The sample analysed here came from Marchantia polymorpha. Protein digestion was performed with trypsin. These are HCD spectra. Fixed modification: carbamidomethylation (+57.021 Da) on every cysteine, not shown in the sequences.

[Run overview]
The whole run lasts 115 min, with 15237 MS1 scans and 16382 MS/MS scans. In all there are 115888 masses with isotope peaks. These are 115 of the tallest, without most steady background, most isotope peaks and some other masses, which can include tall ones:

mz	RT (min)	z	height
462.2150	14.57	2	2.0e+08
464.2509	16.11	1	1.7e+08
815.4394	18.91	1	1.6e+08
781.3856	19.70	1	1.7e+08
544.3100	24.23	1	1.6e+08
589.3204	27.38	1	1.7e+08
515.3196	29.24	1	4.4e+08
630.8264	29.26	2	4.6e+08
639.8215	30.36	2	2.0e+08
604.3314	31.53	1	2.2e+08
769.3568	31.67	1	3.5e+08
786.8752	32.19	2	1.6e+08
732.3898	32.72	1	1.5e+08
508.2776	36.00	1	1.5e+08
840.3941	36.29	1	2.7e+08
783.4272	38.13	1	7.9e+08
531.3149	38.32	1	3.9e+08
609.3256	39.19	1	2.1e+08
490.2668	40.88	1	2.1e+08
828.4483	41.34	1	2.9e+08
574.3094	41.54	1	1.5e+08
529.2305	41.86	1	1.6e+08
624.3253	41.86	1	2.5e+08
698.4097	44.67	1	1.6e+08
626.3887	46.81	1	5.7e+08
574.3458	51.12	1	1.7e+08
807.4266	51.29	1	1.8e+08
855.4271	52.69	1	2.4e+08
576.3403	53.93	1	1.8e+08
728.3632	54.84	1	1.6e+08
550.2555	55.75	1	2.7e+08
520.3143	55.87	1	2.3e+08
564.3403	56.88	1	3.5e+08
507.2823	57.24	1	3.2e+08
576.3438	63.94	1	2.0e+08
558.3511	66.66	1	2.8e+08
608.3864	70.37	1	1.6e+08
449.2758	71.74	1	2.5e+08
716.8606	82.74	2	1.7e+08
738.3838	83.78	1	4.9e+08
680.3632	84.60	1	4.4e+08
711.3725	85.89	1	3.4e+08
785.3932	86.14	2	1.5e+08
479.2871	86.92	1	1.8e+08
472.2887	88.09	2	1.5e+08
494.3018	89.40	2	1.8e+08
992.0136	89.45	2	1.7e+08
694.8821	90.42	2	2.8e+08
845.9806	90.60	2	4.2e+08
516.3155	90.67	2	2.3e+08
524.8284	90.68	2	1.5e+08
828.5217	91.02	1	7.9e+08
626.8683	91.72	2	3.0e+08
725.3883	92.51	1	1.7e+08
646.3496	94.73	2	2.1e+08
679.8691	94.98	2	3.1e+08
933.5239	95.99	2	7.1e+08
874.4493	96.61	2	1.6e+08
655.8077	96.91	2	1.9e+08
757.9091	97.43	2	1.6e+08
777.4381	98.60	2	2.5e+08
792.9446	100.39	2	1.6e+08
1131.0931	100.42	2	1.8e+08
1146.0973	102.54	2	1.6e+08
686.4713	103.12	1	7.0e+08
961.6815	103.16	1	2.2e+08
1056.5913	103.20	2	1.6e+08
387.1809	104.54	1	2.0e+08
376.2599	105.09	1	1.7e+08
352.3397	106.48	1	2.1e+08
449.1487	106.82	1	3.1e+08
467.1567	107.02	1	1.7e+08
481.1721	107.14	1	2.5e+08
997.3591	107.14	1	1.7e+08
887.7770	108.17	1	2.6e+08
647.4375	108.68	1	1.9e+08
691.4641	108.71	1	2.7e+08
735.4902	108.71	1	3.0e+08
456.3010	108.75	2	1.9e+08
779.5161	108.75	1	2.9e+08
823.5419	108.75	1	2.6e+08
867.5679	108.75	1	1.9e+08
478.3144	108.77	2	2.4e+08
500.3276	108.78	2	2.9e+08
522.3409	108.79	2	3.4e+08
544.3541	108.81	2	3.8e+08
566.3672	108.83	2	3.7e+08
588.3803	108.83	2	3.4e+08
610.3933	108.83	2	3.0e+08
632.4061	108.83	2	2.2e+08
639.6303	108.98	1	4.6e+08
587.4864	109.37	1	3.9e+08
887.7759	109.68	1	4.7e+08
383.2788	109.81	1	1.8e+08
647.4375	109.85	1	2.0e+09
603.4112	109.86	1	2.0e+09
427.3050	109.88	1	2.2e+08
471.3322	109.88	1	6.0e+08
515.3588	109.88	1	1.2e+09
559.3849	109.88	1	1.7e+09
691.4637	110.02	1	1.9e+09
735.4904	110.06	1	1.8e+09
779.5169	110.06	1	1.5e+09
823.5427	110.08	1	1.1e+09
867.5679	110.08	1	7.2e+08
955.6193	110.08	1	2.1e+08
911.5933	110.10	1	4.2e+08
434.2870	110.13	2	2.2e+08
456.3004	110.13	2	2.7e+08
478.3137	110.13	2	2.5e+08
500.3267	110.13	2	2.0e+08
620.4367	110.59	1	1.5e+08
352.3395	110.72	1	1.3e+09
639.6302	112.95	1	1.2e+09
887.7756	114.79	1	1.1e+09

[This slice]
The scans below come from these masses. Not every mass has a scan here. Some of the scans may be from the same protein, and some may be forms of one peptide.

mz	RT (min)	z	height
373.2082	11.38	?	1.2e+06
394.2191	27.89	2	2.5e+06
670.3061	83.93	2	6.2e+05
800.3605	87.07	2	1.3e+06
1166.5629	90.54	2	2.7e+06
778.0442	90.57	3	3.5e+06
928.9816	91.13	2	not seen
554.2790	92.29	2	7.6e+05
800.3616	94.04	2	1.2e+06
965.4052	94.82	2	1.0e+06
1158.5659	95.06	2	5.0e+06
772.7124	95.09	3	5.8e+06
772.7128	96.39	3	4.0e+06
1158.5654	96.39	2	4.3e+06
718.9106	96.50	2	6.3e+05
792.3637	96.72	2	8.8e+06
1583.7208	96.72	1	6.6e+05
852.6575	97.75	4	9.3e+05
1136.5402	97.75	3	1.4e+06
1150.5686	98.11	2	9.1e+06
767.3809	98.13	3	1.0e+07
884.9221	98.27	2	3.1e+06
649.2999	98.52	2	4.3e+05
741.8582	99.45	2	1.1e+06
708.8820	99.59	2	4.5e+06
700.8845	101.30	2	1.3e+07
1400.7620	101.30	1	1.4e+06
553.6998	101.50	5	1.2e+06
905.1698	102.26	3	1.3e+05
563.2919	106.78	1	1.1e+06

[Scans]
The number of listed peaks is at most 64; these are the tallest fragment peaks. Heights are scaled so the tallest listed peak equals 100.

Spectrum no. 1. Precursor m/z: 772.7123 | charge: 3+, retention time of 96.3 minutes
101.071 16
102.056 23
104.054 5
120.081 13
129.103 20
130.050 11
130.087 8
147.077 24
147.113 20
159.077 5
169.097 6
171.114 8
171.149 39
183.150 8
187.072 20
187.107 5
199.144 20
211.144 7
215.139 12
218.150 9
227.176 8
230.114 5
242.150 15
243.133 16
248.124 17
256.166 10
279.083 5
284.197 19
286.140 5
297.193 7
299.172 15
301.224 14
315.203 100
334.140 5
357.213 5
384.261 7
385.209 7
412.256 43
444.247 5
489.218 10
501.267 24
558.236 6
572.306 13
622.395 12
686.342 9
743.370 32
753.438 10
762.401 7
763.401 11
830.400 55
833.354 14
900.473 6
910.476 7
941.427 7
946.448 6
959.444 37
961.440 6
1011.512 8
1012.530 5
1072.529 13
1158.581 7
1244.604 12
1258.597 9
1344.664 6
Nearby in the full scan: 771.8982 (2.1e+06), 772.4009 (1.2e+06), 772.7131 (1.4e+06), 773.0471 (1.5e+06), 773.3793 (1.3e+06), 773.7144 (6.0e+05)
Proposed peptide: LGIQPIMM(ox)SAGELESGNAGEPAK
Estimated confidence: fairly high
Close rivals: LGIQPIM(ox)MSAGELESGNAGEPAK [very low]
The site of the modification is ambiguous.
Peak labels under the best match: imm. Q (101.071), imm. E (102.056), imm. M (104.054), y1-H2O (129.103), y1-NH3 (130.087), y1 (147.113), internal SA (159.077), internal PA (169.097), b2 (171.114), internal PI-CO (183.150), internal GE (187.072), internal PI (211.144), internal EL-CO (215.139), y2 (218.150), internal IQ (242.150), internal EL (243.133), internal MM(ox) (279.083), b3 (284.197), y3-H2O (297.193), internal GIQ (299.172), y3 (315.203), a4 (384.261), b4 (412.256), y4 (444.247), internal PIMM(ox) (489.218), y5 (501.267), y6 (572.306), b6 (622.395), y7 (686.342), y8 (743.370), b7 (753.438), y9 (830.400), b8 (900.473), y10-H2O (941.427), y10 (959.444), y11 (1072.529), b12 (1244.604), y13 (1258.597)

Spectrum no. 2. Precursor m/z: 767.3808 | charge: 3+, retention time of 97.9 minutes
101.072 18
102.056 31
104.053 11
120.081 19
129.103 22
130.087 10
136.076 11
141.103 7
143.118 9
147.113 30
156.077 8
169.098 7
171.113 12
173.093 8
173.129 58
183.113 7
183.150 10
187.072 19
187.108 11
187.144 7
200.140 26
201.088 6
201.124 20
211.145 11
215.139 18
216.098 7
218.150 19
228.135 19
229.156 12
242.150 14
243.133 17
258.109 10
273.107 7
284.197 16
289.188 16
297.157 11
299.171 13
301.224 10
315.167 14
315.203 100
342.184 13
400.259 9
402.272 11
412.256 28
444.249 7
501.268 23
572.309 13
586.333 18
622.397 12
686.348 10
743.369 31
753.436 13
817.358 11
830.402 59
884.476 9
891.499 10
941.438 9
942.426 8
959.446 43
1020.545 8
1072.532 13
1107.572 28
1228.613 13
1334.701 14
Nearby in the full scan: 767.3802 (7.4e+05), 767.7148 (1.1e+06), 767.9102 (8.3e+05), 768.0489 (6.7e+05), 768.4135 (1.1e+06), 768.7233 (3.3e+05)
Against scan 1, this peptide measures about 15.99 Da lighter. The peaks in common include that scan's y4, y5, y6, y7, y8, y9, y10 and y11. Shifted by that mass: scan 1's b8 to 884.476, b12 to 1228.613.
Proposed peptide: LGIQPIMMSAGELESGNAGEPAK
Estimated confidence: high
Peak labels: imm. Q (101.072), imm. E (102.056), imm. M (104.053), y1-H2O (129.103), y1-NH3 (130.087), internal PA-CO (141.103), a2 (143.118), y1 (147.113), internal PA (169.098), b2 (171.113), internal PI-CO (183.150), internal GE (187.072), y2-H2O (200.140), y2-NH3 (201.124), internal PI (211.145), internal EL-CO (215.139), internal SAG (216.098), y2 (218.150), internal IQ (242.150), internal EL (243.133), internal AGE (258.109), b3 (284.197), internal GIQ (299.171), y3 (315.203), internal PIM (342.184), b4 (412.256), y4 (444.249), y5 (501.268), y6 (572.309), b6 (622.397), y7 (686.348), y8 (743.369), b7 (753.436), y9 (830.402), b8 (884.476), y10-H2O (941.438), y10-NH3 (942.426), y10 (959.446), y11 (1072.532), b12 (1228.613)

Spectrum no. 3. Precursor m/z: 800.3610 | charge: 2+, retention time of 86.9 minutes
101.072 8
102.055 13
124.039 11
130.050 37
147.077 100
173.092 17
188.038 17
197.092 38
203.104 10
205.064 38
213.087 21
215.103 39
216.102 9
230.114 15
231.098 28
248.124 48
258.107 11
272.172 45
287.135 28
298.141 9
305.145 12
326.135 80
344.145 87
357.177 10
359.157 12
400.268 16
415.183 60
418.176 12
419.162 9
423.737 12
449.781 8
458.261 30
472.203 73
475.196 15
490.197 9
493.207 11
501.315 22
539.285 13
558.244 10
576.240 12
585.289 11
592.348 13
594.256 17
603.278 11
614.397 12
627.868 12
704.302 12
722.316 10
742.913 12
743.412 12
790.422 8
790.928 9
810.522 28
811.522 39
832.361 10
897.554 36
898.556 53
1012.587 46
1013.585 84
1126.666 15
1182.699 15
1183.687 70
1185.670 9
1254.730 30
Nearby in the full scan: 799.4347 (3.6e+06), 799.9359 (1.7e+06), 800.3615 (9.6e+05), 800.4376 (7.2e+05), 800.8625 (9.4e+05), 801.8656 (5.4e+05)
Proposed peptide: GM(ox)VDALFQGATGMGTQ
Estimated confidence: high
Peak labels: imm. Q (101.072), y1-NH3 (130.050), y1 (147.077), b2 (205.064), y2-H2O (230.114), y2-NH3 (231.098), y2 (248.124), y3-H2O (287.135), y3 (305.145), y4-H2O (418.176), b4 (419.162), y5-H2O (475.196), b5 (490.197), y5 (493.207), b6-CH4SO (539.285), y6-H2O (576.240), y6 (594.256), b6 (603.278), y8-H2O (704.302), y8 (722.316), y9-H2O (832.361)

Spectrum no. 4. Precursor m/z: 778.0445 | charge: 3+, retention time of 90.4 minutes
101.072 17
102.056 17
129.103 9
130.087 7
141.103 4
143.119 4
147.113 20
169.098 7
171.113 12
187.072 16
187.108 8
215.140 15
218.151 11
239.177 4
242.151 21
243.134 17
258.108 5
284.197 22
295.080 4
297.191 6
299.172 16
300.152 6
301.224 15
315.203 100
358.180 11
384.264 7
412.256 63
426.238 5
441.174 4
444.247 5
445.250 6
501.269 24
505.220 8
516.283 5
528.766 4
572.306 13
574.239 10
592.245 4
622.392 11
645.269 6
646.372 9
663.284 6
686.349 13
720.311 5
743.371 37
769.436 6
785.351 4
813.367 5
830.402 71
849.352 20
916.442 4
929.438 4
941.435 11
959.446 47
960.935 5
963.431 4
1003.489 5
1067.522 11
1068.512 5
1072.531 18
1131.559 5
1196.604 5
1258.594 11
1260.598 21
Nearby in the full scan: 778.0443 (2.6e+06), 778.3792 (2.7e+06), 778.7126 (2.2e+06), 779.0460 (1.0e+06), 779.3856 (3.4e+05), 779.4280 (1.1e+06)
Relative to scan 1, this peptide measures about 16.00 Da heavier. The peaks in common include scan 1's y5, y6, y7, y8, y9, y10, y11 and y13. Shifted by that mass: that scan's b7 to 769.436, b12 to 1260.598.
Proposed peptide: LGIQPIM(ox)M(ox)SAGELESGNAGEPAK
Estimated confidence: high
Peak labels: imm. Q (101.072), imm. E (102.056), y1-H2O (129.103), y1-NH3 (130.087), internal PA-CO (141.103), a2 (143.119), y1 (147.113), internal PA (169.098), b2 (171.113), internal GE (187.072), internal EL-CO (215.140), y2 (218.151), internal IQ (242.151), internal EL (243.134), internal AGE (258.108), b3 (284.197), internal M(ox)M(ox) (295.080), y3-H2O (297.191), internal GIQ (299.172), y3 (315.203), internal PIM(ox) (358.180), a4 (384.264), b4 (412.256), y4-H2O (426.238), y4 (444.247), y5 (501.269), internal PIM(ox)M(ox) (505.220), y6 (572.306), internal PIM(ox)M(ox)S (592.245), b6 (622.392), internal PIM(ox)M(ox)SA (663.284), y7 (686.349), y8 (743.371), b7 (769.436), y9 (830.402), y10-H2O (941.435), y10 (959.446), y19++ (960.935), b9 (1003.489), y11 (1072.531), b11 (1131.559), b12-CH4SO (1196.604), y13 (1258.594), b12 (1260.598)

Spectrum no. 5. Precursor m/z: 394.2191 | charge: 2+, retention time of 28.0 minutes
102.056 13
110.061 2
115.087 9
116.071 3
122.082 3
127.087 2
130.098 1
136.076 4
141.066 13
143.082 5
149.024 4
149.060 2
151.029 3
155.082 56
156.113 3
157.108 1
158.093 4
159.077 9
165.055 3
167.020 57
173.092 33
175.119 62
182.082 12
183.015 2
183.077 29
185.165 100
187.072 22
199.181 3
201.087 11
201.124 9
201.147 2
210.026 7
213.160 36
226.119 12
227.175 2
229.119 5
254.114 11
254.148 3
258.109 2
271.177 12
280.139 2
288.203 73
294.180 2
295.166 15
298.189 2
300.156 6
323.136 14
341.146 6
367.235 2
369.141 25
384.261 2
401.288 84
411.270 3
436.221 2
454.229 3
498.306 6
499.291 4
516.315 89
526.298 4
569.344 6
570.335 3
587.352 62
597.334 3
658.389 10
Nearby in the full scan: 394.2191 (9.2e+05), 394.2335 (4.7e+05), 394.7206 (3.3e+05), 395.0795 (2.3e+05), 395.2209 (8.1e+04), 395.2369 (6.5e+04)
Proposed peptide: EAADIIR
Estimated confidence: high
Peak labels: a1 (102.056), internal AA-CO (115.087), internal AA (143.082), y1-H2O (157.108), y1-NH3 (158.093), internal AD-CO (159.077), a2 (173.092), y1 (175.119), b2-H2O (183.077), internal AD (187.072), internal II-CO (199.181), b2 (201.087), internal DI-CO (201.124), internal II (227.175), internal DI (229.119), b3-H2O (254.114), internal AAD (258.109), y2-NH3 (271.177), y2 (288.203), y5++ (294.180), internal ADI (300.156), b4-H2O (369.141), y3-NH3 (384.261), y3 (401.288), y4-H2O (498.306), y4-NH3 (499.291), y4 (516.315), y5-H2O (569.344), y5 (587.352), y6 (658.389)

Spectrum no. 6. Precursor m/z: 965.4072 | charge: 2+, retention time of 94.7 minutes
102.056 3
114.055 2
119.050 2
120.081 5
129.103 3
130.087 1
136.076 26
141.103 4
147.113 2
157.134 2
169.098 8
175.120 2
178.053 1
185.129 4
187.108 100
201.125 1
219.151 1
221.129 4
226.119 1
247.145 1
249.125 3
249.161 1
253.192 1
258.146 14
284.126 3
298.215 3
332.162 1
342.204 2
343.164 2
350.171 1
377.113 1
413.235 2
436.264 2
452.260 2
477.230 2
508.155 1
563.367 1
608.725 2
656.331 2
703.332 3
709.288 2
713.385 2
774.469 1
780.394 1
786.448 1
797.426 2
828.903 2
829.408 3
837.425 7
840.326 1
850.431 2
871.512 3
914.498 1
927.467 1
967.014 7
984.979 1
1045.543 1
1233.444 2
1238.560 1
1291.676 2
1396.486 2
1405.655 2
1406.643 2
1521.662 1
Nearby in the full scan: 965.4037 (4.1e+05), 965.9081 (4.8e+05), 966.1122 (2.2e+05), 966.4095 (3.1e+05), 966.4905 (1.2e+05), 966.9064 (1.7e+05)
Proposed peptide: TFTFDNMM(ox)NDYYIAPA
Estimated confidence: medium
Close rivals: TFTFDNM(ox)MNDYYIAPA [very low]
The site of the modification is ambiguous.
Peak labels under the best match: imm. F (120.081), imm. Y (136.076), internal IA-CO (157.134), y2-H2O (169.098), internal IA (185.129), y2 (187.108), a2 (221.129), b2 (249.125), y3 (258.146), b3-H2O (332.162), b3 (350.171), internal M(ox)ND (377.113), internal DNMM(ox) (508.155), b6-NH3 (709.288), b7-NH3 (840.326)

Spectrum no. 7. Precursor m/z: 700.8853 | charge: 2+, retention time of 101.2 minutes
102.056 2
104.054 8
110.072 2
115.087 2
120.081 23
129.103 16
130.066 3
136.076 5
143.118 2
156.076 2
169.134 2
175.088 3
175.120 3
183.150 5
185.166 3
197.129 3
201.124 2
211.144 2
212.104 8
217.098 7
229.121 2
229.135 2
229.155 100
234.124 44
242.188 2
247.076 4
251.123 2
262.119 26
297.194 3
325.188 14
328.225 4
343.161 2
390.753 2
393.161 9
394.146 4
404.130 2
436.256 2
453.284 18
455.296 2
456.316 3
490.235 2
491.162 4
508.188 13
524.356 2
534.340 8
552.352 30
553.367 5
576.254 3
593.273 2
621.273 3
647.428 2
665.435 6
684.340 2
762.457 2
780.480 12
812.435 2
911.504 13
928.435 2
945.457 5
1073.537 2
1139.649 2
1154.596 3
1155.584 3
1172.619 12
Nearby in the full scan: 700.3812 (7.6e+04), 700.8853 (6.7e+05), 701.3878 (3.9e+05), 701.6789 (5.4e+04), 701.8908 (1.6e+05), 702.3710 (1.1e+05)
Proposed peptide: NFMDLPNIKVPL
Estimated confidence: high
Peak labels: imm. M (104.054), imm. F (120.081), internal VP-CO (169.134), internal VP (197.129), internal DL-CO (201.124), y2-H2O (211.144), internal PN (212.104), internal DL (229.121), y2 (229.155), a2 (234.124), internal IK (242.188), internal MD (247.076), b2 (262.119), internal LPN (325.188), y3 (328.225), y7++ (390.753), b3 (393.161), internal FMD (394.146), internal PNIK (453.284), internal NIKV (455.296), y4 (456.316), b4-NH3 (491.162), b4 (508.188), internal PNIKV (552.352), a5 (593.273), b5 (621.273), b8-NH3 (928.435), b8 (945.457), y10 (1139.649), b10-H2O (1154.596), b10-NH3 (1155.584), b10 (1172.619)

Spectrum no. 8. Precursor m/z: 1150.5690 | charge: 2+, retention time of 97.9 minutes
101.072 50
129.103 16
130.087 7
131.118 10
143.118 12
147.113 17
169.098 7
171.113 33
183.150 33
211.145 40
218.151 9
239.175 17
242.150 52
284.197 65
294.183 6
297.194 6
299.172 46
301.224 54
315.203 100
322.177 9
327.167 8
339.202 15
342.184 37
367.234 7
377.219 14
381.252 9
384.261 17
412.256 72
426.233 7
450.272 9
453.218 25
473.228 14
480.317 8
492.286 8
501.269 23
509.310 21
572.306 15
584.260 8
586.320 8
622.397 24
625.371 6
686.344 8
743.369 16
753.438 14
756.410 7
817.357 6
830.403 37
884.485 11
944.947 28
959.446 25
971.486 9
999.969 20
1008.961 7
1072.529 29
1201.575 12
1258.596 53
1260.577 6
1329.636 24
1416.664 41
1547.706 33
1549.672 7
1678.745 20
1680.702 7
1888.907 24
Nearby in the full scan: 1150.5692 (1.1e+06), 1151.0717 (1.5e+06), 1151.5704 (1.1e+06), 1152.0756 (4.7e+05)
Same neutral mass as scan 2, in a different charge state and at about the same time. Shared peaks include that scan's y3, y5, y6, y7, y8, y9, y10 and y11.
Proposed peptide: LGIQPIMMSAGELESGNAGEPAK
Estimated confidence: high
Peak labels: imm. Q (101.072), y1-H2O (129.103), y1-NH3 (130.087), a2 (143.118), y1 (147.113), internal PA (169.098), b2 (171.113), internal PI-CO (183.150), internal PI (211.145), y2 (218.151), internal IQ (242.150), b3 (284.197), y3-H2O (297.194), internal GIQ (299.172), y3 (315.203), internal IQP (339.202), internal PIM (342.184), a4 (384.261), b4 (412.256), y4-H2O (426.233), internal PIMM (473.228), b5-NH3 (492.286), y5 (501.269), b5 (509.310), y6 (572.306), b6 (622.397), y7 (686.344), y8 (743.369), b7 (753.438), y9 (830.403), b8 (884.485), y19++ (944.947), y10 (959.446), y20-H2O++ (999.969), y11 (1072.529), y12 (1201.575), y13 (1258.596), y14 (1329.636), y15 (1416.664), y16 (1547.706), y17 (1678.745), y19 (1888.907)

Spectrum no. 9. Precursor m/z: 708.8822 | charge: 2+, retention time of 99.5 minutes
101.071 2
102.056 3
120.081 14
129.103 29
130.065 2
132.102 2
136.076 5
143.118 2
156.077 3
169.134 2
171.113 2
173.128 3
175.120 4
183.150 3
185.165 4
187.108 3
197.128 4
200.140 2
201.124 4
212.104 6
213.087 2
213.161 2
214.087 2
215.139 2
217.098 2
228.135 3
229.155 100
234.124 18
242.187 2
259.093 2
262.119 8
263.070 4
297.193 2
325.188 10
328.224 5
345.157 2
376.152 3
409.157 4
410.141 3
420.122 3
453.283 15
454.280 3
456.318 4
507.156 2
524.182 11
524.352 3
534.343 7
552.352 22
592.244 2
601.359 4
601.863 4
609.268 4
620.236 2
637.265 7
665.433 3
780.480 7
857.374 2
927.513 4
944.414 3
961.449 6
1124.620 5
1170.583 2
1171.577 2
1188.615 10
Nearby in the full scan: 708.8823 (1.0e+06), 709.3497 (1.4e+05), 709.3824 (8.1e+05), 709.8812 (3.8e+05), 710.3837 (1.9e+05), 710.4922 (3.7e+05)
Compared with scan 7, this peptide measures about 15.99 Da heavier. The peaks in common include scan 7's b2, y2, y3 and y4. Moved by the same mass: that scan's b3 to 409.157, b4 to 524.182, b5 to 637.265, b8 to 961.449, b10 to 1188.615.
Proposed peptide: NFM(ox)DLPNIKVPL
Estimated confidence: high
Peak labels: imm. F (120.081), y1 (132.102), internal VP-CO (169.134), internal VP (197.128), internal NI-CO (200.140), internal PN (212.104), internal NI (228.135), y2 (229.155), a2 (234.124), internal IK (242.187), b2 (262.119), internal M(ox)D (263.070), internal LPN (325.188), y3 (328.224), b3-CH4SO (345.157), internal M(ox)DL (376.152), b3 (409.157), internal FM(ox)D (410.141), internal PNIK (453.283), y4 (456.318), b4-NH3 (507.156), b4 (524.182), internal PNIKV (552.352), a5 (609.268), b5-NH3 (620.236), b5 (637.265), b8-NH3 (944.414), b8 (961.449), b10-CH4SO (1124.620), b10-NH3 (1171.577), b10 (1188.615)

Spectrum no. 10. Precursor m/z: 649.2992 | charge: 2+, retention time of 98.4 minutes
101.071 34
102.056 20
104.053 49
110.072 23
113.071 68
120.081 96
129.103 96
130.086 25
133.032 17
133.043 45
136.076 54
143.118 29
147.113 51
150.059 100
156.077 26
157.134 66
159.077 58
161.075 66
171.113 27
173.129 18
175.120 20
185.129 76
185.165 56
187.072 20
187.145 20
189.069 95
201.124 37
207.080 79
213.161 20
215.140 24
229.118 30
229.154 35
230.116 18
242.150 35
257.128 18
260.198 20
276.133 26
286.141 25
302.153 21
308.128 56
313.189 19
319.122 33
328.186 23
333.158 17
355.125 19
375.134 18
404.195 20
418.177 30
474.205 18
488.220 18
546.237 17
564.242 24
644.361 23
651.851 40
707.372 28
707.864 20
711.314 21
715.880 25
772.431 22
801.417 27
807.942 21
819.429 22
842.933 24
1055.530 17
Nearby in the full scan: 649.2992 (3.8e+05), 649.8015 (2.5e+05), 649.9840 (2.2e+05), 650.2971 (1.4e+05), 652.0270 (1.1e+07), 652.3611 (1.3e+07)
Proposed peptide: GMVDALFQGATGM
Estimated confidence: high
Peak labels: imm. Q (101.071), imm. M (104.053), imm. F (120.081), y1 (150.059), a2 (161.075), b2 (189.069), y2 (207.080), internal GAT (230.116), internal VDA (286.141), y3 (308.128), internal FQG (333.158), internal FQGA (404.195), y5-H2O (418.177), b5 (474.205), y6-H2O (546.237), y6 (564.242), y7 (711.314)

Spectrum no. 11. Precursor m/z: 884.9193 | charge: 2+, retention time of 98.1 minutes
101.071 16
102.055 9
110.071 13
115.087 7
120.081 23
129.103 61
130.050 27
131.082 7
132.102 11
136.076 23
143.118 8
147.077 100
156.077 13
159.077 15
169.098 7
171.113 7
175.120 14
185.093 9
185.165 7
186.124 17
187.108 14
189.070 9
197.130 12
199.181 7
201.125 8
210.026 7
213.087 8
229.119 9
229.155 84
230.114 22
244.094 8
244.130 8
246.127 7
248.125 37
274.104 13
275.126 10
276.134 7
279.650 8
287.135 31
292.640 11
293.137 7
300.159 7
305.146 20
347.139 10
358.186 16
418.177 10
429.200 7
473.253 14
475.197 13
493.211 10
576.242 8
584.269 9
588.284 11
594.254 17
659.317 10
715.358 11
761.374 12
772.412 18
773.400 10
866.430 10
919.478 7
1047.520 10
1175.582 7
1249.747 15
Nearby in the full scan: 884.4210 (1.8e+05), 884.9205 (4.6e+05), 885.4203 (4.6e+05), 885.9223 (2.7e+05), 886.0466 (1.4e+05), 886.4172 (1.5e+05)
Relative to scan 3, the neutral mass is about 169.12 Da heavier. Shared peaks include that scan's y1, y2, y3, y5 and y6. Moved by the same mass: that scan's b4 to 588.284 (b6 here), b5 to 659.317 (b7 here), b6 to 772.412 (b8 here).
Proposed peptide: GKGMVDALFQGATGMGTQ
Estimated confidence: high
Peak labels: imm. Q (101.071), imm. F (120.081), y1-NH3 (130.050), internal TG-CO (131.082), y1 (147.077), internal TG (159.077), b2-NH3 (169.098), b2 (186.124), internal GM (189.070), y2-H2O (230.114), y2 (248.125), internal FQ (276.134), y3-H2O (287.135), internal DAL (300.159), y3 (305.146), internal TGMG (347.139), y4-H2O (418.177), b5 (473.253), y5-H2O (475.197), y5 (493.211), y6-H2O (576.242), b6 (588.284), y6 (594.254), b7 (659.317), b16++ (761.374), b8 (772.412), b9 (919.478), b10 (1047.520), b12 (1175.582)

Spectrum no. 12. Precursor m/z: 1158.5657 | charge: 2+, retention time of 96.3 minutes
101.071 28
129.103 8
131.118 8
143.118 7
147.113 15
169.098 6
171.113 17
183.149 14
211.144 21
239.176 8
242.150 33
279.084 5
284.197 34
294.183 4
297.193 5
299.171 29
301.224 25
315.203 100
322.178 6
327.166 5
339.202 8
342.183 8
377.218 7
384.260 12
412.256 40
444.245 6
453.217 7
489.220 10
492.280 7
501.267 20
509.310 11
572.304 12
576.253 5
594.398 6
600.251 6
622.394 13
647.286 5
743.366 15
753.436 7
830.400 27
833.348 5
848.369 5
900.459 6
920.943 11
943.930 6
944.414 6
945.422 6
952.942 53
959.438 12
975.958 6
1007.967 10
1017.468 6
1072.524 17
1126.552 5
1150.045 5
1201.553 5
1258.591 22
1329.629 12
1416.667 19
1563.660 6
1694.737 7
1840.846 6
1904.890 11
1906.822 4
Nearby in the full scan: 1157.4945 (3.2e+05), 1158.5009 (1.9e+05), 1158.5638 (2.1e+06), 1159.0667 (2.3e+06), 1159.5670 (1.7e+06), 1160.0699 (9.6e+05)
The same neutral mass as scan 1, at another charge and at about the same time. Recurring here: scan 1's y4, y5, y6, y8, y9, y10, y11 and y13.
Proposed peptide: LGIQPIMM(ox)SAGELESGNAGEPAK
Estimated confidence: fairly high
Peak labels: imm. Q (101.071), y1-H2O (129.103), a2 (143.118), y1 (147.113), internal PA (169.098), b2 (171.113), internal PI-CO (183.149), internal PI (211.144), internal IQ (242.150), internal MM(ox) (279.084), b3 (284.197), y3-H2O (297.193), internal GIQ (299.171), y3 (315.203), internal IQP (339.202), internal PIM (342.183), a4 (384.260), b4 (412.256), y4 (444.245), internal PIMM(ox) (489.220), b5-NH3 (492.280), y5 (501.267), b5 (509.310), y6 (572.304), internal PIMM(ox)S (576.253), a6 (594.398), b6 (622.394), internal PIMM(ox)SA (647.286), y8 (743.366), b7 (753.436), y9 (830.400), b8 (900.459), y19-CH4SO++ (920.943), y19-H2O++ (943.930), y19++ (952.942), y10 (959.438), y20-H2O++ (1007.967), y11 (1072.524), parent-NH3++ (1150.045), y13 (1258.591), y14 (1329.629), y15 (1416.667), y17 (1694.737), y19 (1904.890)

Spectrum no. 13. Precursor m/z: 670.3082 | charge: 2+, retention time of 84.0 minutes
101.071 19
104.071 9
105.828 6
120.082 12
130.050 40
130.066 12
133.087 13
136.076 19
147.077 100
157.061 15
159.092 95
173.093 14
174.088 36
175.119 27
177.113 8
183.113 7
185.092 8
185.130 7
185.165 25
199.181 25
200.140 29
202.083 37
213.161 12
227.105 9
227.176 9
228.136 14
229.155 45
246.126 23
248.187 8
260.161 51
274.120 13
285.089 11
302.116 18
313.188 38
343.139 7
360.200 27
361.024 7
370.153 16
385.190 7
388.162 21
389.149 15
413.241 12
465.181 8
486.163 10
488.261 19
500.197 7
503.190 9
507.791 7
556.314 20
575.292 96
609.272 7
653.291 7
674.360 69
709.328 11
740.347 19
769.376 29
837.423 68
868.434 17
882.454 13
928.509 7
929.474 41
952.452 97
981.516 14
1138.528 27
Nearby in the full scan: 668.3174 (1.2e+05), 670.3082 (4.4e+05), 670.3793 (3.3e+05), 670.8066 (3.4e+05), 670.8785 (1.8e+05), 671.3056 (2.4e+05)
Proposed peptide: NSWDYVSQGQR
Estimated confidence: high
Peak labels: imm. Q (101.071), imm. Y (136.076), imm. W (159.092), a2 (174.088), y1 (175.119), b2 (202.083), internal SW-CO (246.126), internal SW (274.120), internal WD (302.116), y3 (360.200), b3-H2O (370.153), b3 (388.162), internal SWD (389.149), internal WDY (465.181), b4-NH3 (486.163), y4 (488.261), b4 (503.190), y5 (575.292), y6 (674.360), y7 (837.423), y8 (952.452), y9 (1138.528)

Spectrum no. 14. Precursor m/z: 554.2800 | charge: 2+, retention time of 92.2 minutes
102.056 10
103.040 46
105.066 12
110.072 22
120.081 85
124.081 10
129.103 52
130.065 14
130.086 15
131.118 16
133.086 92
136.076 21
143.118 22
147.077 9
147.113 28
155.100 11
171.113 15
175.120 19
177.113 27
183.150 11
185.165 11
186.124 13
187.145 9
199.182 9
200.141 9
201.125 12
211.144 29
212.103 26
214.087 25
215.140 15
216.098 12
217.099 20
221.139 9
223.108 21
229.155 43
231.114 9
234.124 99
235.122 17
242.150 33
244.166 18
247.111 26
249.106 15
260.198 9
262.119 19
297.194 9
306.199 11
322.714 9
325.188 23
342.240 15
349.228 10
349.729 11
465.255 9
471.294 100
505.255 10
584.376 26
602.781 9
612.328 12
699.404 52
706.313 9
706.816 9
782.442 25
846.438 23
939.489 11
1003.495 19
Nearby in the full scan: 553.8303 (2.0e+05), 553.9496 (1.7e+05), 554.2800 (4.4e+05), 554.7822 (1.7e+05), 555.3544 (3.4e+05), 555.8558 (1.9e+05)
Proposed peptide: NFM(ox)DLPNIK
Estimated confidence: high
Peak labels: imm. F (120.081), y1-H2O (129.103), y1-NH3 (130.086), y1 (147.113), a2 (234.124), y2 (260.198), b2 (262.119), internal LPN (325.188), y4 (471.294), y5 (584.376), y6 (699.404), y7-CH4SO (782.442), y7 (846.438)

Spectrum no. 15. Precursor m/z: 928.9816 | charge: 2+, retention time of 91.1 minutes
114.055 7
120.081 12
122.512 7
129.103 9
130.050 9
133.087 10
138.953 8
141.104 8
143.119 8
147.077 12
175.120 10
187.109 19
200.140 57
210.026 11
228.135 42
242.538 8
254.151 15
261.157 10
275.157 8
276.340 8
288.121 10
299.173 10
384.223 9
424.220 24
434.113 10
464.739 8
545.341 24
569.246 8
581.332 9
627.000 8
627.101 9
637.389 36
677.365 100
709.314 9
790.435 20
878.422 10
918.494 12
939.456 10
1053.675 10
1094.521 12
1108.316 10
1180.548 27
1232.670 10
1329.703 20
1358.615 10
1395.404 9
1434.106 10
Proposed peptide: NIADNPTNVQLPGVYNK
Estimated confidence: high
Peak labels: y1-H2O (129.103), a2 (200.140), b2 (228.135), internal PGV (254.151), y2 (261.157), b3 (299.173), y3 (424.220), y6 (677.365), b7-NH3 (709.314), b9 (939.456), y11 (1232.670)

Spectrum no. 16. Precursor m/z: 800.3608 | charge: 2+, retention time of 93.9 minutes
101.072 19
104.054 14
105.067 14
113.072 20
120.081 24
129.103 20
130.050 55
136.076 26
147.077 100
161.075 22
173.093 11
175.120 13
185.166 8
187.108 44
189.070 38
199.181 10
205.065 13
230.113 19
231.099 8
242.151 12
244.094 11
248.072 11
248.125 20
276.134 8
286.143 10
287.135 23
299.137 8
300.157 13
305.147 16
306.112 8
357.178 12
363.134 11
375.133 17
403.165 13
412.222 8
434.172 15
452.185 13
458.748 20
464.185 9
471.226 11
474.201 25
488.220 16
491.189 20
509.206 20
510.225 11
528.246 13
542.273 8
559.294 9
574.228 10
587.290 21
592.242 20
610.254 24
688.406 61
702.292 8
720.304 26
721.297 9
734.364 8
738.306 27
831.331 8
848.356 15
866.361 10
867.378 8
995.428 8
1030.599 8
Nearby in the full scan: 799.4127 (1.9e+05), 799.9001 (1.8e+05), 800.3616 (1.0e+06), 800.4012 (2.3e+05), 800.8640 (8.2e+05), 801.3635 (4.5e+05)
Same precursor as scan 3, but 7 min later. A modification may sit on another residue here, which would move the fragments between the two sites. Shared peaks include scan 3's y1, y2 and y3.
Proposed peptide: GMVDALFQGATGM(ox)GTQ
Estimated confidence: high
Peak labels: imm. Q (101.072), imm. M (104.054), imm. F (120.081), y1-NH3 (130.050), y1 (147.077), a2 (161.075), internal AT (173.093), b2 (189.070), internal GM(ox) (205.065), y2-H2O (230.113), y2-NH3 (231.099), y2 (248.125), internal FQ (276.134), internal VDA (286.143), y3-H2O (287.135), internal DAL (300.157), y3 (305.147), internal TGM(ox) (306.112), internal TGM(ox)G (363.134), b4 (403.165), y4-H2O (434.172), y4 (452.185), b5 (474.201), y5-H2O (491.189), y5 (509.206), a6 (559.294), b6 (587.290), y6-H2O (592.242), y6 (610.254), y8-H2O (720.304), b7 (734.364), y8 (738.306), y9-H2O (848.356), y9 (866.361), y10-H2O (995.428)

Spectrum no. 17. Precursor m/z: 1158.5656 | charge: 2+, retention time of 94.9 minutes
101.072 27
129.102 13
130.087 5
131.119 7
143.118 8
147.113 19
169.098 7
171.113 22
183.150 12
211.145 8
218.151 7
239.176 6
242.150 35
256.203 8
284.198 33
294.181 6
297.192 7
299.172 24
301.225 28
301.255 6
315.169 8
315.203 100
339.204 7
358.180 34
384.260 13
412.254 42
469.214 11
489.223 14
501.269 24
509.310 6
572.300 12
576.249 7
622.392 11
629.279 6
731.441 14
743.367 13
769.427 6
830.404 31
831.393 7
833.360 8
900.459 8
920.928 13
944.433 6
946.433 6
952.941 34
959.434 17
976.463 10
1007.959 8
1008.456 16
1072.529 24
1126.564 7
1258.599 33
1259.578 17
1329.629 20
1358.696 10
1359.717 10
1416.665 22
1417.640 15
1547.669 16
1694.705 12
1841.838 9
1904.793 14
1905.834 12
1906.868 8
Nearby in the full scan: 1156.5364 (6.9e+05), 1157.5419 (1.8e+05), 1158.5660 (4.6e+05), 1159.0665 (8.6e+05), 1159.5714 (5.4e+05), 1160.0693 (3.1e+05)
The same precursor as scan 12. A modification may sit on another residue here, which would move the fragments between the two sites. Shared peaks include scan 12's y8, y9, y10, y11, y13, y14, y15 and y19++.
Proposed peptide: LGIQPIM(ox)MSAGELESGNAGEPAK
Estimated confidence: fairly high
Close rivals: LGIQPIMM(ox)SAGELESGNAGEPAK [very low]
The site of the modification is ambiguous.
Peak labels under the best match: imm. Q (101.072), y1-H2O (129.102), y1-NH3 (130.087), a2 (143.118), y1 (147.113), internal PA (169.098), b2 (171.113), internal PI-CO (183.150), internal PI (211.145), y2 (218.151), internal IQ (242.150), a3 (256.203), b3 (284.198), y3-H2O (297.192), internal GIQ (299.172), y3 (315.203), internal IQP (339.204), internal PIM(ox) (358.180), a4 (384.260), b4 (412.254), internal PIM(ox)M (489.223), y5 (501.269), b5 (509.310), y6 (572.300), internal PIM(ox)MS (576.249), b6 (622.392), y8 (743.367), b7 (769.427), y9 (830.404), b8 (900.459), y19-NH3++ (944.433), y19++ (952.941), y10 (959.434), y20-H2O++ (1007.959), y20-NH3++ (1008.456), y11 (1072.529), parent-CH4SO++ (1126.564), y13 (1258.599), y14 (1329.629), y15 (1416.665)

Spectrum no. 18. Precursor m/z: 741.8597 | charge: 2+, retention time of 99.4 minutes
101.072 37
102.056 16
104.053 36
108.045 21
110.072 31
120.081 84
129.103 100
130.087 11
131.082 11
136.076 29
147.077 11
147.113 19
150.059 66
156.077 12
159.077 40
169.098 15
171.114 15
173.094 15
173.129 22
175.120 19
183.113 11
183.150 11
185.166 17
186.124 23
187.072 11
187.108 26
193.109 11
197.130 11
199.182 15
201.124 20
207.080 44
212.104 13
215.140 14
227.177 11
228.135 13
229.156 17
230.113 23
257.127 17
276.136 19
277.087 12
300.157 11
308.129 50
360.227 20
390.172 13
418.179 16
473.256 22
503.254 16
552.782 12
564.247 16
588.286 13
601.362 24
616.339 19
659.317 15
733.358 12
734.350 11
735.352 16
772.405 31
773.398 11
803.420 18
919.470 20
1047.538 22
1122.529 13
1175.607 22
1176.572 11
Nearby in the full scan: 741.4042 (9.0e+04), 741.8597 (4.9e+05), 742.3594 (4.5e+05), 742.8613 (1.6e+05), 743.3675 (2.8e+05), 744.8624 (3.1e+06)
Compared with scan 10, this peptide measures about 185.12 Da heavier. Recurring here: scan 10's y1, y2, y3 and y6. Moved by the same mass: that scan's b5 to 659.317 (b7 here).
Proposed peptide: GKGMVDALFQGATGM
Estimated confidence: high
Peak labels: imm. Q (101.072), imm. M (104.053), imm. F (120.081), y1 (150.059), b2-NH3 (169.098), b2 (186.124), y2 (207.080), internal GAT-H2O (212.104), internal GAT (230.113), internal QGA (257.127), internal DAL (300.157), y3 (308.129), y5-H2O (418.179), b5 (473.256), b11++ (552.782), y6 (564.247), b6 (588.286), b7 (659.317), parent-NH3++ (733.358), b8 (772.405), b9 (919.470), b10 (1047.538), b12 (1175.607)

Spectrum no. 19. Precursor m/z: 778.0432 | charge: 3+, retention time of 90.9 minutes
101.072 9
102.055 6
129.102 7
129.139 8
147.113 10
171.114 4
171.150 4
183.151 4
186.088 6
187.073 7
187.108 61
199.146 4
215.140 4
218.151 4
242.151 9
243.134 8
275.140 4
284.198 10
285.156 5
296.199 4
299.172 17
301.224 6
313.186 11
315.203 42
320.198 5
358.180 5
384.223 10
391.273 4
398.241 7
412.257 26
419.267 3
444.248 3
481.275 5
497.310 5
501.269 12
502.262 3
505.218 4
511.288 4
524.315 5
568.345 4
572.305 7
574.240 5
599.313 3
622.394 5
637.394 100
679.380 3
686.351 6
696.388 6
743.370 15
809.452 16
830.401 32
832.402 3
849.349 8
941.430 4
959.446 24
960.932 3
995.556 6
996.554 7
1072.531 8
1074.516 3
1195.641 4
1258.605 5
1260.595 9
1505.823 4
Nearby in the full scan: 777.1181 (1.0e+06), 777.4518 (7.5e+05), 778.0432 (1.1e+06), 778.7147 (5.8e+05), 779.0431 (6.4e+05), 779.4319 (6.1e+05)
Same precursor as scan 4. The peaks in common include that scan's y6, y7, y8, y9, y10, y11, y13 and y19++.
Proposed peptide: LGIQPIM(ox)M(ox)SAGELESGNAGEPAK
Estimated confidence: high
Peak labels: imm. Q (101.072), imm. E (102.055), y1-H2O (129.102), y1 (147.113), b2 (171.114), y2 (218.151), b3 (284.198), internal GIQ (299.172), y3 (315.203), internal PIM(ox) (358.180), b4 (412.257), y4 (444.248), y5 (501.269), internal PIM(ox)M(ox) (505.218), y6 (572.305), b6 (622.394), y7 (686.351), y8 (743.370), y9 (830.401), y10-H2O (941.430), y10 (959.446), y19++ (960.932), y11 (1072.531), y13 (1258.605), b12 (1260.595)

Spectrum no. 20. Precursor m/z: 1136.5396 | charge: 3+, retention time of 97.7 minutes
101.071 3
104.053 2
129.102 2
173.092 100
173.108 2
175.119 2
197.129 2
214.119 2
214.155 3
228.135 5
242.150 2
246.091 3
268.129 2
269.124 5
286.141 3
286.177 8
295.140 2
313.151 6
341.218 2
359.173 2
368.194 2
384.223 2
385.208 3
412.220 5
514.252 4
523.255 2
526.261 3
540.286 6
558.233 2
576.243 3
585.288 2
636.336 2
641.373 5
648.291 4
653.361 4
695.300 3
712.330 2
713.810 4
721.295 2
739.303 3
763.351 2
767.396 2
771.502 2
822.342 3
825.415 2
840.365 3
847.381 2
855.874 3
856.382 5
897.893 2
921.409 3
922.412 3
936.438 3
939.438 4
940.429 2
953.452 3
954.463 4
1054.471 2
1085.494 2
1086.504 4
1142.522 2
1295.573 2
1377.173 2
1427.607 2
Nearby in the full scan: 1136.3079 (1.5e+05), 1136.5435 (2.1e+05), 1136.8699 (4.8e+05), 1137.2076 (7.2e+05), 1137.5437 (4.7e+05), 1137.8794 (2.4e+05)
Proposed peptide: MGGTTQYTVNNQMVNATLMNIADNPTNVQLPG
Estimated confidence: fairly high
Peak labels: imm. Q (101.071), imm. M (104.053), y2 (173.092), internal VN (214.119), internal QL-CO (214.155), internal NI (228.135), internal QL (242.150), b3 (246.091), y3 (286.177), internal NPT-H2O (295.140), internal NPT (313.151), internal VQL (341.218), internal QMV (359.173), internal PTNV (412.220), b6-H2O (558.233), b6 (576.243), internal PTNVQL (653.361), b7-H2O (721.295), b7 (739.303), b8-H2O (822.342), b8 (840.365), b9-H2O (921.409), b9-NH3 (922.412), b9 (939.438), b12 (1295.573)

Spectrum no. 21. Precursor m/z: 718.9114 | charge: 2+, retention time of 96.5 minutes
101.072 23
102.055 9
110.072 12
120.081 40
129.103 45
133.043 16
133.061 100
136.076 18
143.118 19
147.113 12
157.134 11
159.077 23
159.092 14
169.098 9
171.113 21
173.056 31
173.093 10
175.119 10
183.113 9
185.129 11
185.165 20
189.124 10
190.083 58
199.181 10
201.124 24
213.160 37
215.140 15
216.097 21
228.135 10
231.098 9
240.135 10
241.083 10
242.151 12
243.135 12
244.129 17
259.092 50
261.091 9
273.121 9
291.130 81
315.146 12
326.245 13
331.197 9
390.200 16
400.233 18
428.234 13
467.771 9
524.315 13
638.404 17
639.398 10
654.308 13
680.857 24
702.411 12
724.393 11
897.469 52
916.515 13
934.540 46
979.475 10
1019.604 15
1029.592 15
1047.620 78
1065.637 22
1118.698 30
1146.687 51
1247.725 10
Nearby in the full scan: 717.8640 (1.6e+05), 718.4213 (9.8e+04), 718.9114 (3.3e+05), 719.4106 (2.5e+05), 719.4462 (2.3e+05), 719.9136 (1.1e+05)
Proposed peptide: EEIPRVPIIVTGN
Estimated confidence: high
Peak labels: a1 (102.055), y1 (133.061), internal TG (159.077), y2-NH3 (173.056), internal VT-H2O (183.113), internal IV-CO (185.165), y2 (190.083), internal VT (201.124), internal IV (213.160), internal EI-CO (215.140), a2 (231.098), b2-H2O (241.083), internal EI (243.135), b2 (259.092), y3-H2O (273.121), y3 (291.130), internal IIV (326.245), y4 (390.200), b8++ (467.771), b9++ (524.315), b6 (724.393), b8-H2O (916.515), b8 (934.540), b9 (1047.620), y10 (1065.637), a10 (1118.698), b10 (1146.687), b11 (1247.725)

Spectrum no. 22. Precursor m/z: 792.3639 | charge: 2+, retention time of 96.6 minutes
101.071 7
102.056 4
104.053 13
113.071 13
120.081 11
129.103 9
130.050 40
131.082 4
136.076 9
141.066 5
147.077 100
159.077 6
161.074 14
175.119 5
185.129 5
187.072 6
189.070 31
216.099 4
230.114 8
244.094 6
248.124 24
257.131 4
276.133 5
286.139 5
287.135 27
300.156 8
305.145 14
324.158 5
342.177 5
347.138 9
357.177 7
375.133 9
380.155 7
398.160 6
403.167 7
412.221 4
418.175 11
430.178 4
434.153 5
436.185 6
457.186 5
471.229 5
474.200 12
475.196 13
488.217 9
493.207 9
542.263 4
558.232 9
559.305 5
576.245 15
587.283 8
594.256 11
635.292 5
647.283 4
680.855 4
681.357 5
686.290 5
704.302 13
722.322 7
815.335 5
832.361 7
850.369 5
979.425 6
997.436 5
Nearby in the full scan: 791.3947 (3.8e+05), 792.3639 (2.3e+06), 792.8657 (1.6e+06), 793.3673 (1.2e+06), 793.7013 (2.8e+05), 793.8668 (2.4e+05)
Compared with scan 16, this peptide measures about 15.99 Da lighter. Recurring here: scan 16's b2, b4, b5, b6, y1, y2 and y3. Moved by the same mass: that scan's y4 to 436.185, y5 to 493.207, y6 to 594.256, y8 to 722.322, y9 to 850.369.
Proposed peptide: GMVDALFQGATGMGTQ
Estimated confidence: high
Peak labels: imm. Q (101.071), imm. M (104.053), imm. F (120.081), y1-NH3 (130.050), internal TG-CO (131.082), internal TG-H2O (141.066), y1 (147.077), internal TG (159.077), a2 (161.074), internal AL (185.129), internal DA (187.072), b2 (189.070), y2-H2O (230.114), y2 (248.124), internal FQ (276.133), internal VDA (286.139), y3-H2O (287.135), internal DAL (300.156), y3 (305.145), internal TGMG (347.138), b4 (403.167), y4-H2O (418.175), y4 (436.185), b5 (474.200), y5-H2O (475.196), y5 (493.207), y6-H2O (576.245), b6 (587.283), y6 (594.256), y7-H2O (647.283), y8-H2O (704.302), y8 (722.322), y9-H2O (832.361), y9 (850.369), y10-H2O (979.425), y10 (997.436)

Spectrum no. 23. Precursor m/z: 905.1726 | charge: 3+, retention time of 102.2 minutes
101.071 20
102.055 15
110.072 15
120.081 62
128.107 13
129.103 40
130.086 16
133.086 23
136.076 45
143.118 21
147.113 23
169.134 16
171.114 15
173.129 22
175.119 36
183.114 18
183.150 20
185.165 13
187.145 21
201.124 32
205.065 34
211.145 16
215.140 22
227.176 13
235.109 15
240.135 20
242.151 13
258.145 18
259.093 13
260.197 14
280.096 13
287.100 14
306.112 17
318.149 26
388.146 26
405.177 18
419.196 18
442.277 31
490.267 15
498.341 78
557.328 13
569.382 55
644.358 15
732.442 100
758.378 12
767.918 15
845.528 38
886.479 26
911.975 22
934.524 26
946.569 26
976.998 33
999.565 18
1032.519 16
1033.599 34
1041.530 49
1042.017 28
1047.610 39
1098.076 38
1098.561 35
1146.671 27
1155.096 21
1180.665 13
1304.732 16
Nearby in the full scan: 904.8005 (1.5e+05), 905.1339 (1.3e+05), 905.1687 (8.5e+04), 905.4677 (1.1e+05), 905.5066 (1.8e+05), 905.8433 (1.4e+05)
Compared with scan 21, the neutral mass is about 1276.69 Da heavier. Recurring here: that scan's b2, b8, b9 and b10.
Proposed peptide: EEIPRVPIIVTGNDFSTLYAPLIR
Estimated confidence: high
Peak labels: a1 (102.055), imm. F (120.081), imm. Y (136.076), y1 (175.119), internal VTG-H2O (240.135), internal VTG (258.145), b2 (259.093), internal GND (287.100), internal TGND (388.146), y4 (498.341), y5 (569.382), b12-NH3++ (644.358), y6 (732.442), y7 (845.528), b8 (934.524), y8 (946.569), y9 (1033.599), b9 (1047.610), b10 (1146.671), y10 (1180.665), b12 (1304.732)

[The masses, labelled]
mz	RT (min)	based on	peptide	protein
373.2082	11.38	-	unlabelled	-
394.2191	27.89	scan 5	EAADIIR	Ribulose bisphosphate carboxylase/oxygenase activase, chloroplastic (A0A176WIP6)
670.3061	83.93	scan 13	NSWDYVSQGQR	Ribulose bisphosphate carboxylase/oxygenase activase, chloroplastic (A0A176WIP6)
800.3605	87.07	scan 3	GM(ox)VDALFQGATGMGTQ	Ribulose bisphosphate carboxylase/oxygenase activase, chloroplastic (A0A176WIP6)
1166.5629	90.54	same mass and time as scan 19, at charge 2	LGIQPIM(ox)M(ox)SAGELESGNAGEPAK	Ribulose bisphosphate carboxylase/oxygenase activase, chloroplastic (A0A176WIP6)
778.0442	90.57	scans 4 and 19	LGIQPIM(ox)M(ox)SAGELESGNAGEPAK	Ribulose bisphosphate carboxylase/oxygenase activase, chloroplastic (A0A176WIP6)
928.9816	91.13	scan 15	NIADNPTNVQLPGVYNK	Ribulose bisphosphate carboxylase/oxygenase activase, chloroplastic (A0A176WIP6)
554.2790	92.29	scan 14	NFM(ox)DLPNIK	Ribulose bisphosphate carboxylase/oxygenase activase, chloroplastic (A0A176WIP6)
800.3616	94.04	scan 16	GMVDALFQGATGM(ox)GTQ	Ribulose bisphosphate carboxylase/oxygenase activase, chloroplastic (A0A176WIP6)
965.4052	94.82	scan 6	TFTFDNMM(ox)NDYYIAPA (uncertain)	Ribulose bisphosphate carboxylase/oxygenase activase, chloroplastic (A0A176WIP6), if the peptide is right
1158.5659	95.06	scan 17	LGIQPIM(ox)MSAGELESGNAGEPAK (site uncertain)	Ribulose bisphosphate carboxylase/oxygenase activase, chloroplastic (A0A176WIP6)
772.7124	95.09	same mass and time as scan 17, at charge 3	LGIQPIM(ox)MSAGELESGNAGEPAK (site uncertain)	Ribulose bisphosphate carboxylase/oxygenase activase, chloroplastic (A0A176WIP6)
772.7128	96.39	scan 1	LGIQPIMM(ox)SAGELESGNAGEPAK (site uncertain)	Ribulose bisphosphate carboxylase/oxygenase activase, chloroplastic (A0A176WIP6)
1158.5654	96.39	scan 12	LGIQPIMM(ox)SAGELESGNAGEPAK	Ribulose bisphosphate carboxylase/oxygenase activase, chloroplastic (A0A176WIP6)
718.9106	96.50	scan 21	EEIPRVPIIVTGN	Ribulose bisphosphate carboxylase/oxygenase activase, chloroplastic (A0A176WIP6)
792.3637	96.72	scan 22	GMVDALFQGATGMGTQ	Ribulose bisphosphate carboxylase/oxygenase activase, chloroplastic (A0A176WIP6)
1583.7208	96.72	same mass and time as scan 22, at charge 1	GMVDALFQGATGMGTQ	Ribulose bisphosphate carboxylase/oxygenase activase, chloroplastic (A0A176WIP6)
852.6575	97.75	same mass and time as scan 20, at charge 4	MGGTTQYTVNNQMVNATLMNIADNPTNVQLPG	Ribulose bisphosphate carboxylase/oxygenase activase, chloroplastic (A0A176WIP6)
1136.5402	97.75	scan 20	MGGTTQYTVNNQMVNATLMNIADNPTNVQLPG	Ribulose bisphosphate carboxylase/oxygenase activase, chloroplastic (A0A176WIP6)
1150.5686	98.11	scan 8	LGIQPIMMSAGELESGNAGEPAK	Ribulose bisphosphate carboxylase/oxygenase activase, chloroplastic (A0A176WIP6)
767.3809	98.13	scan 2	LGIQPIMMSAGELESGNAGEPAK	Ribulose bisphosphate carboxylase/oxygenase activase, chloroplastic (A0A176WIP6)
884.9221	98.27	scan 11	GKGMVDALFQGATGMGTQ	Ribulose bisphosphate carboxylase/oxygenase activase, chloroplastic (A0A176WIP6)
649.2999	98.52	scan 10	GMVDALFQGATGM	Ribulose bisphosphate carboxylase/oxygenase activase, chloroplastic (A0A176WIP6)
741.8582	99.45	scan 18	GKGMVDALFQGATGM	Ribulose bisphosphate carboxylase/oxygenase activase, chloroplastic (A0A176WIP6)
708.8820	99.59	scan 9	NFM(ox)DLPNIKVPL	Ribulose bisphosphate carboxylase/oxygenase activase, chloroplastic (A0A176WIP6)
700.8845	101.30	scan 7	NFMDLPNIKVPL	Ribulose bisphosphate carboxylase/oxygenase activase, chloroplastic (A0A176WIP6)
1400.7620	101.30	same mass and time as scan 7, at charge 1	NFMDLPNIKVPL	Ribulose bisphosphate carboxylase/oxygenase activase, chloroplastic (A0A176WIP6)
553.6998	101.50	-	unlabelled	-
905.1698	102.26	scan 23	EEIPRVPIIVTGNDFSTLYAPLIR	Ribulose bisphosphate carboxylase/oxygenase activase, chloroplastic (A0A176WIP6)
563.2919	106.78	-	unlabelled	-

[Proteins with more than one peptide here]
- Scans 1, 2, 3, 4, 5, 7, 8, 9, 10, 11, 12, 13, 14, 15, 16, 17, 18, 19, 20, 21, 22 and 23: 13 peptides of Ribulose bisphosphate carboxylase/oxygenase activase, chloroplastic (AXG93_3242s1460, A0A176WIP6). These scans cover residues 88-105, 110-120, 148-159, 182-204, 212-218 and 238-297 of its 479 residues. Scan 6 may belong here too.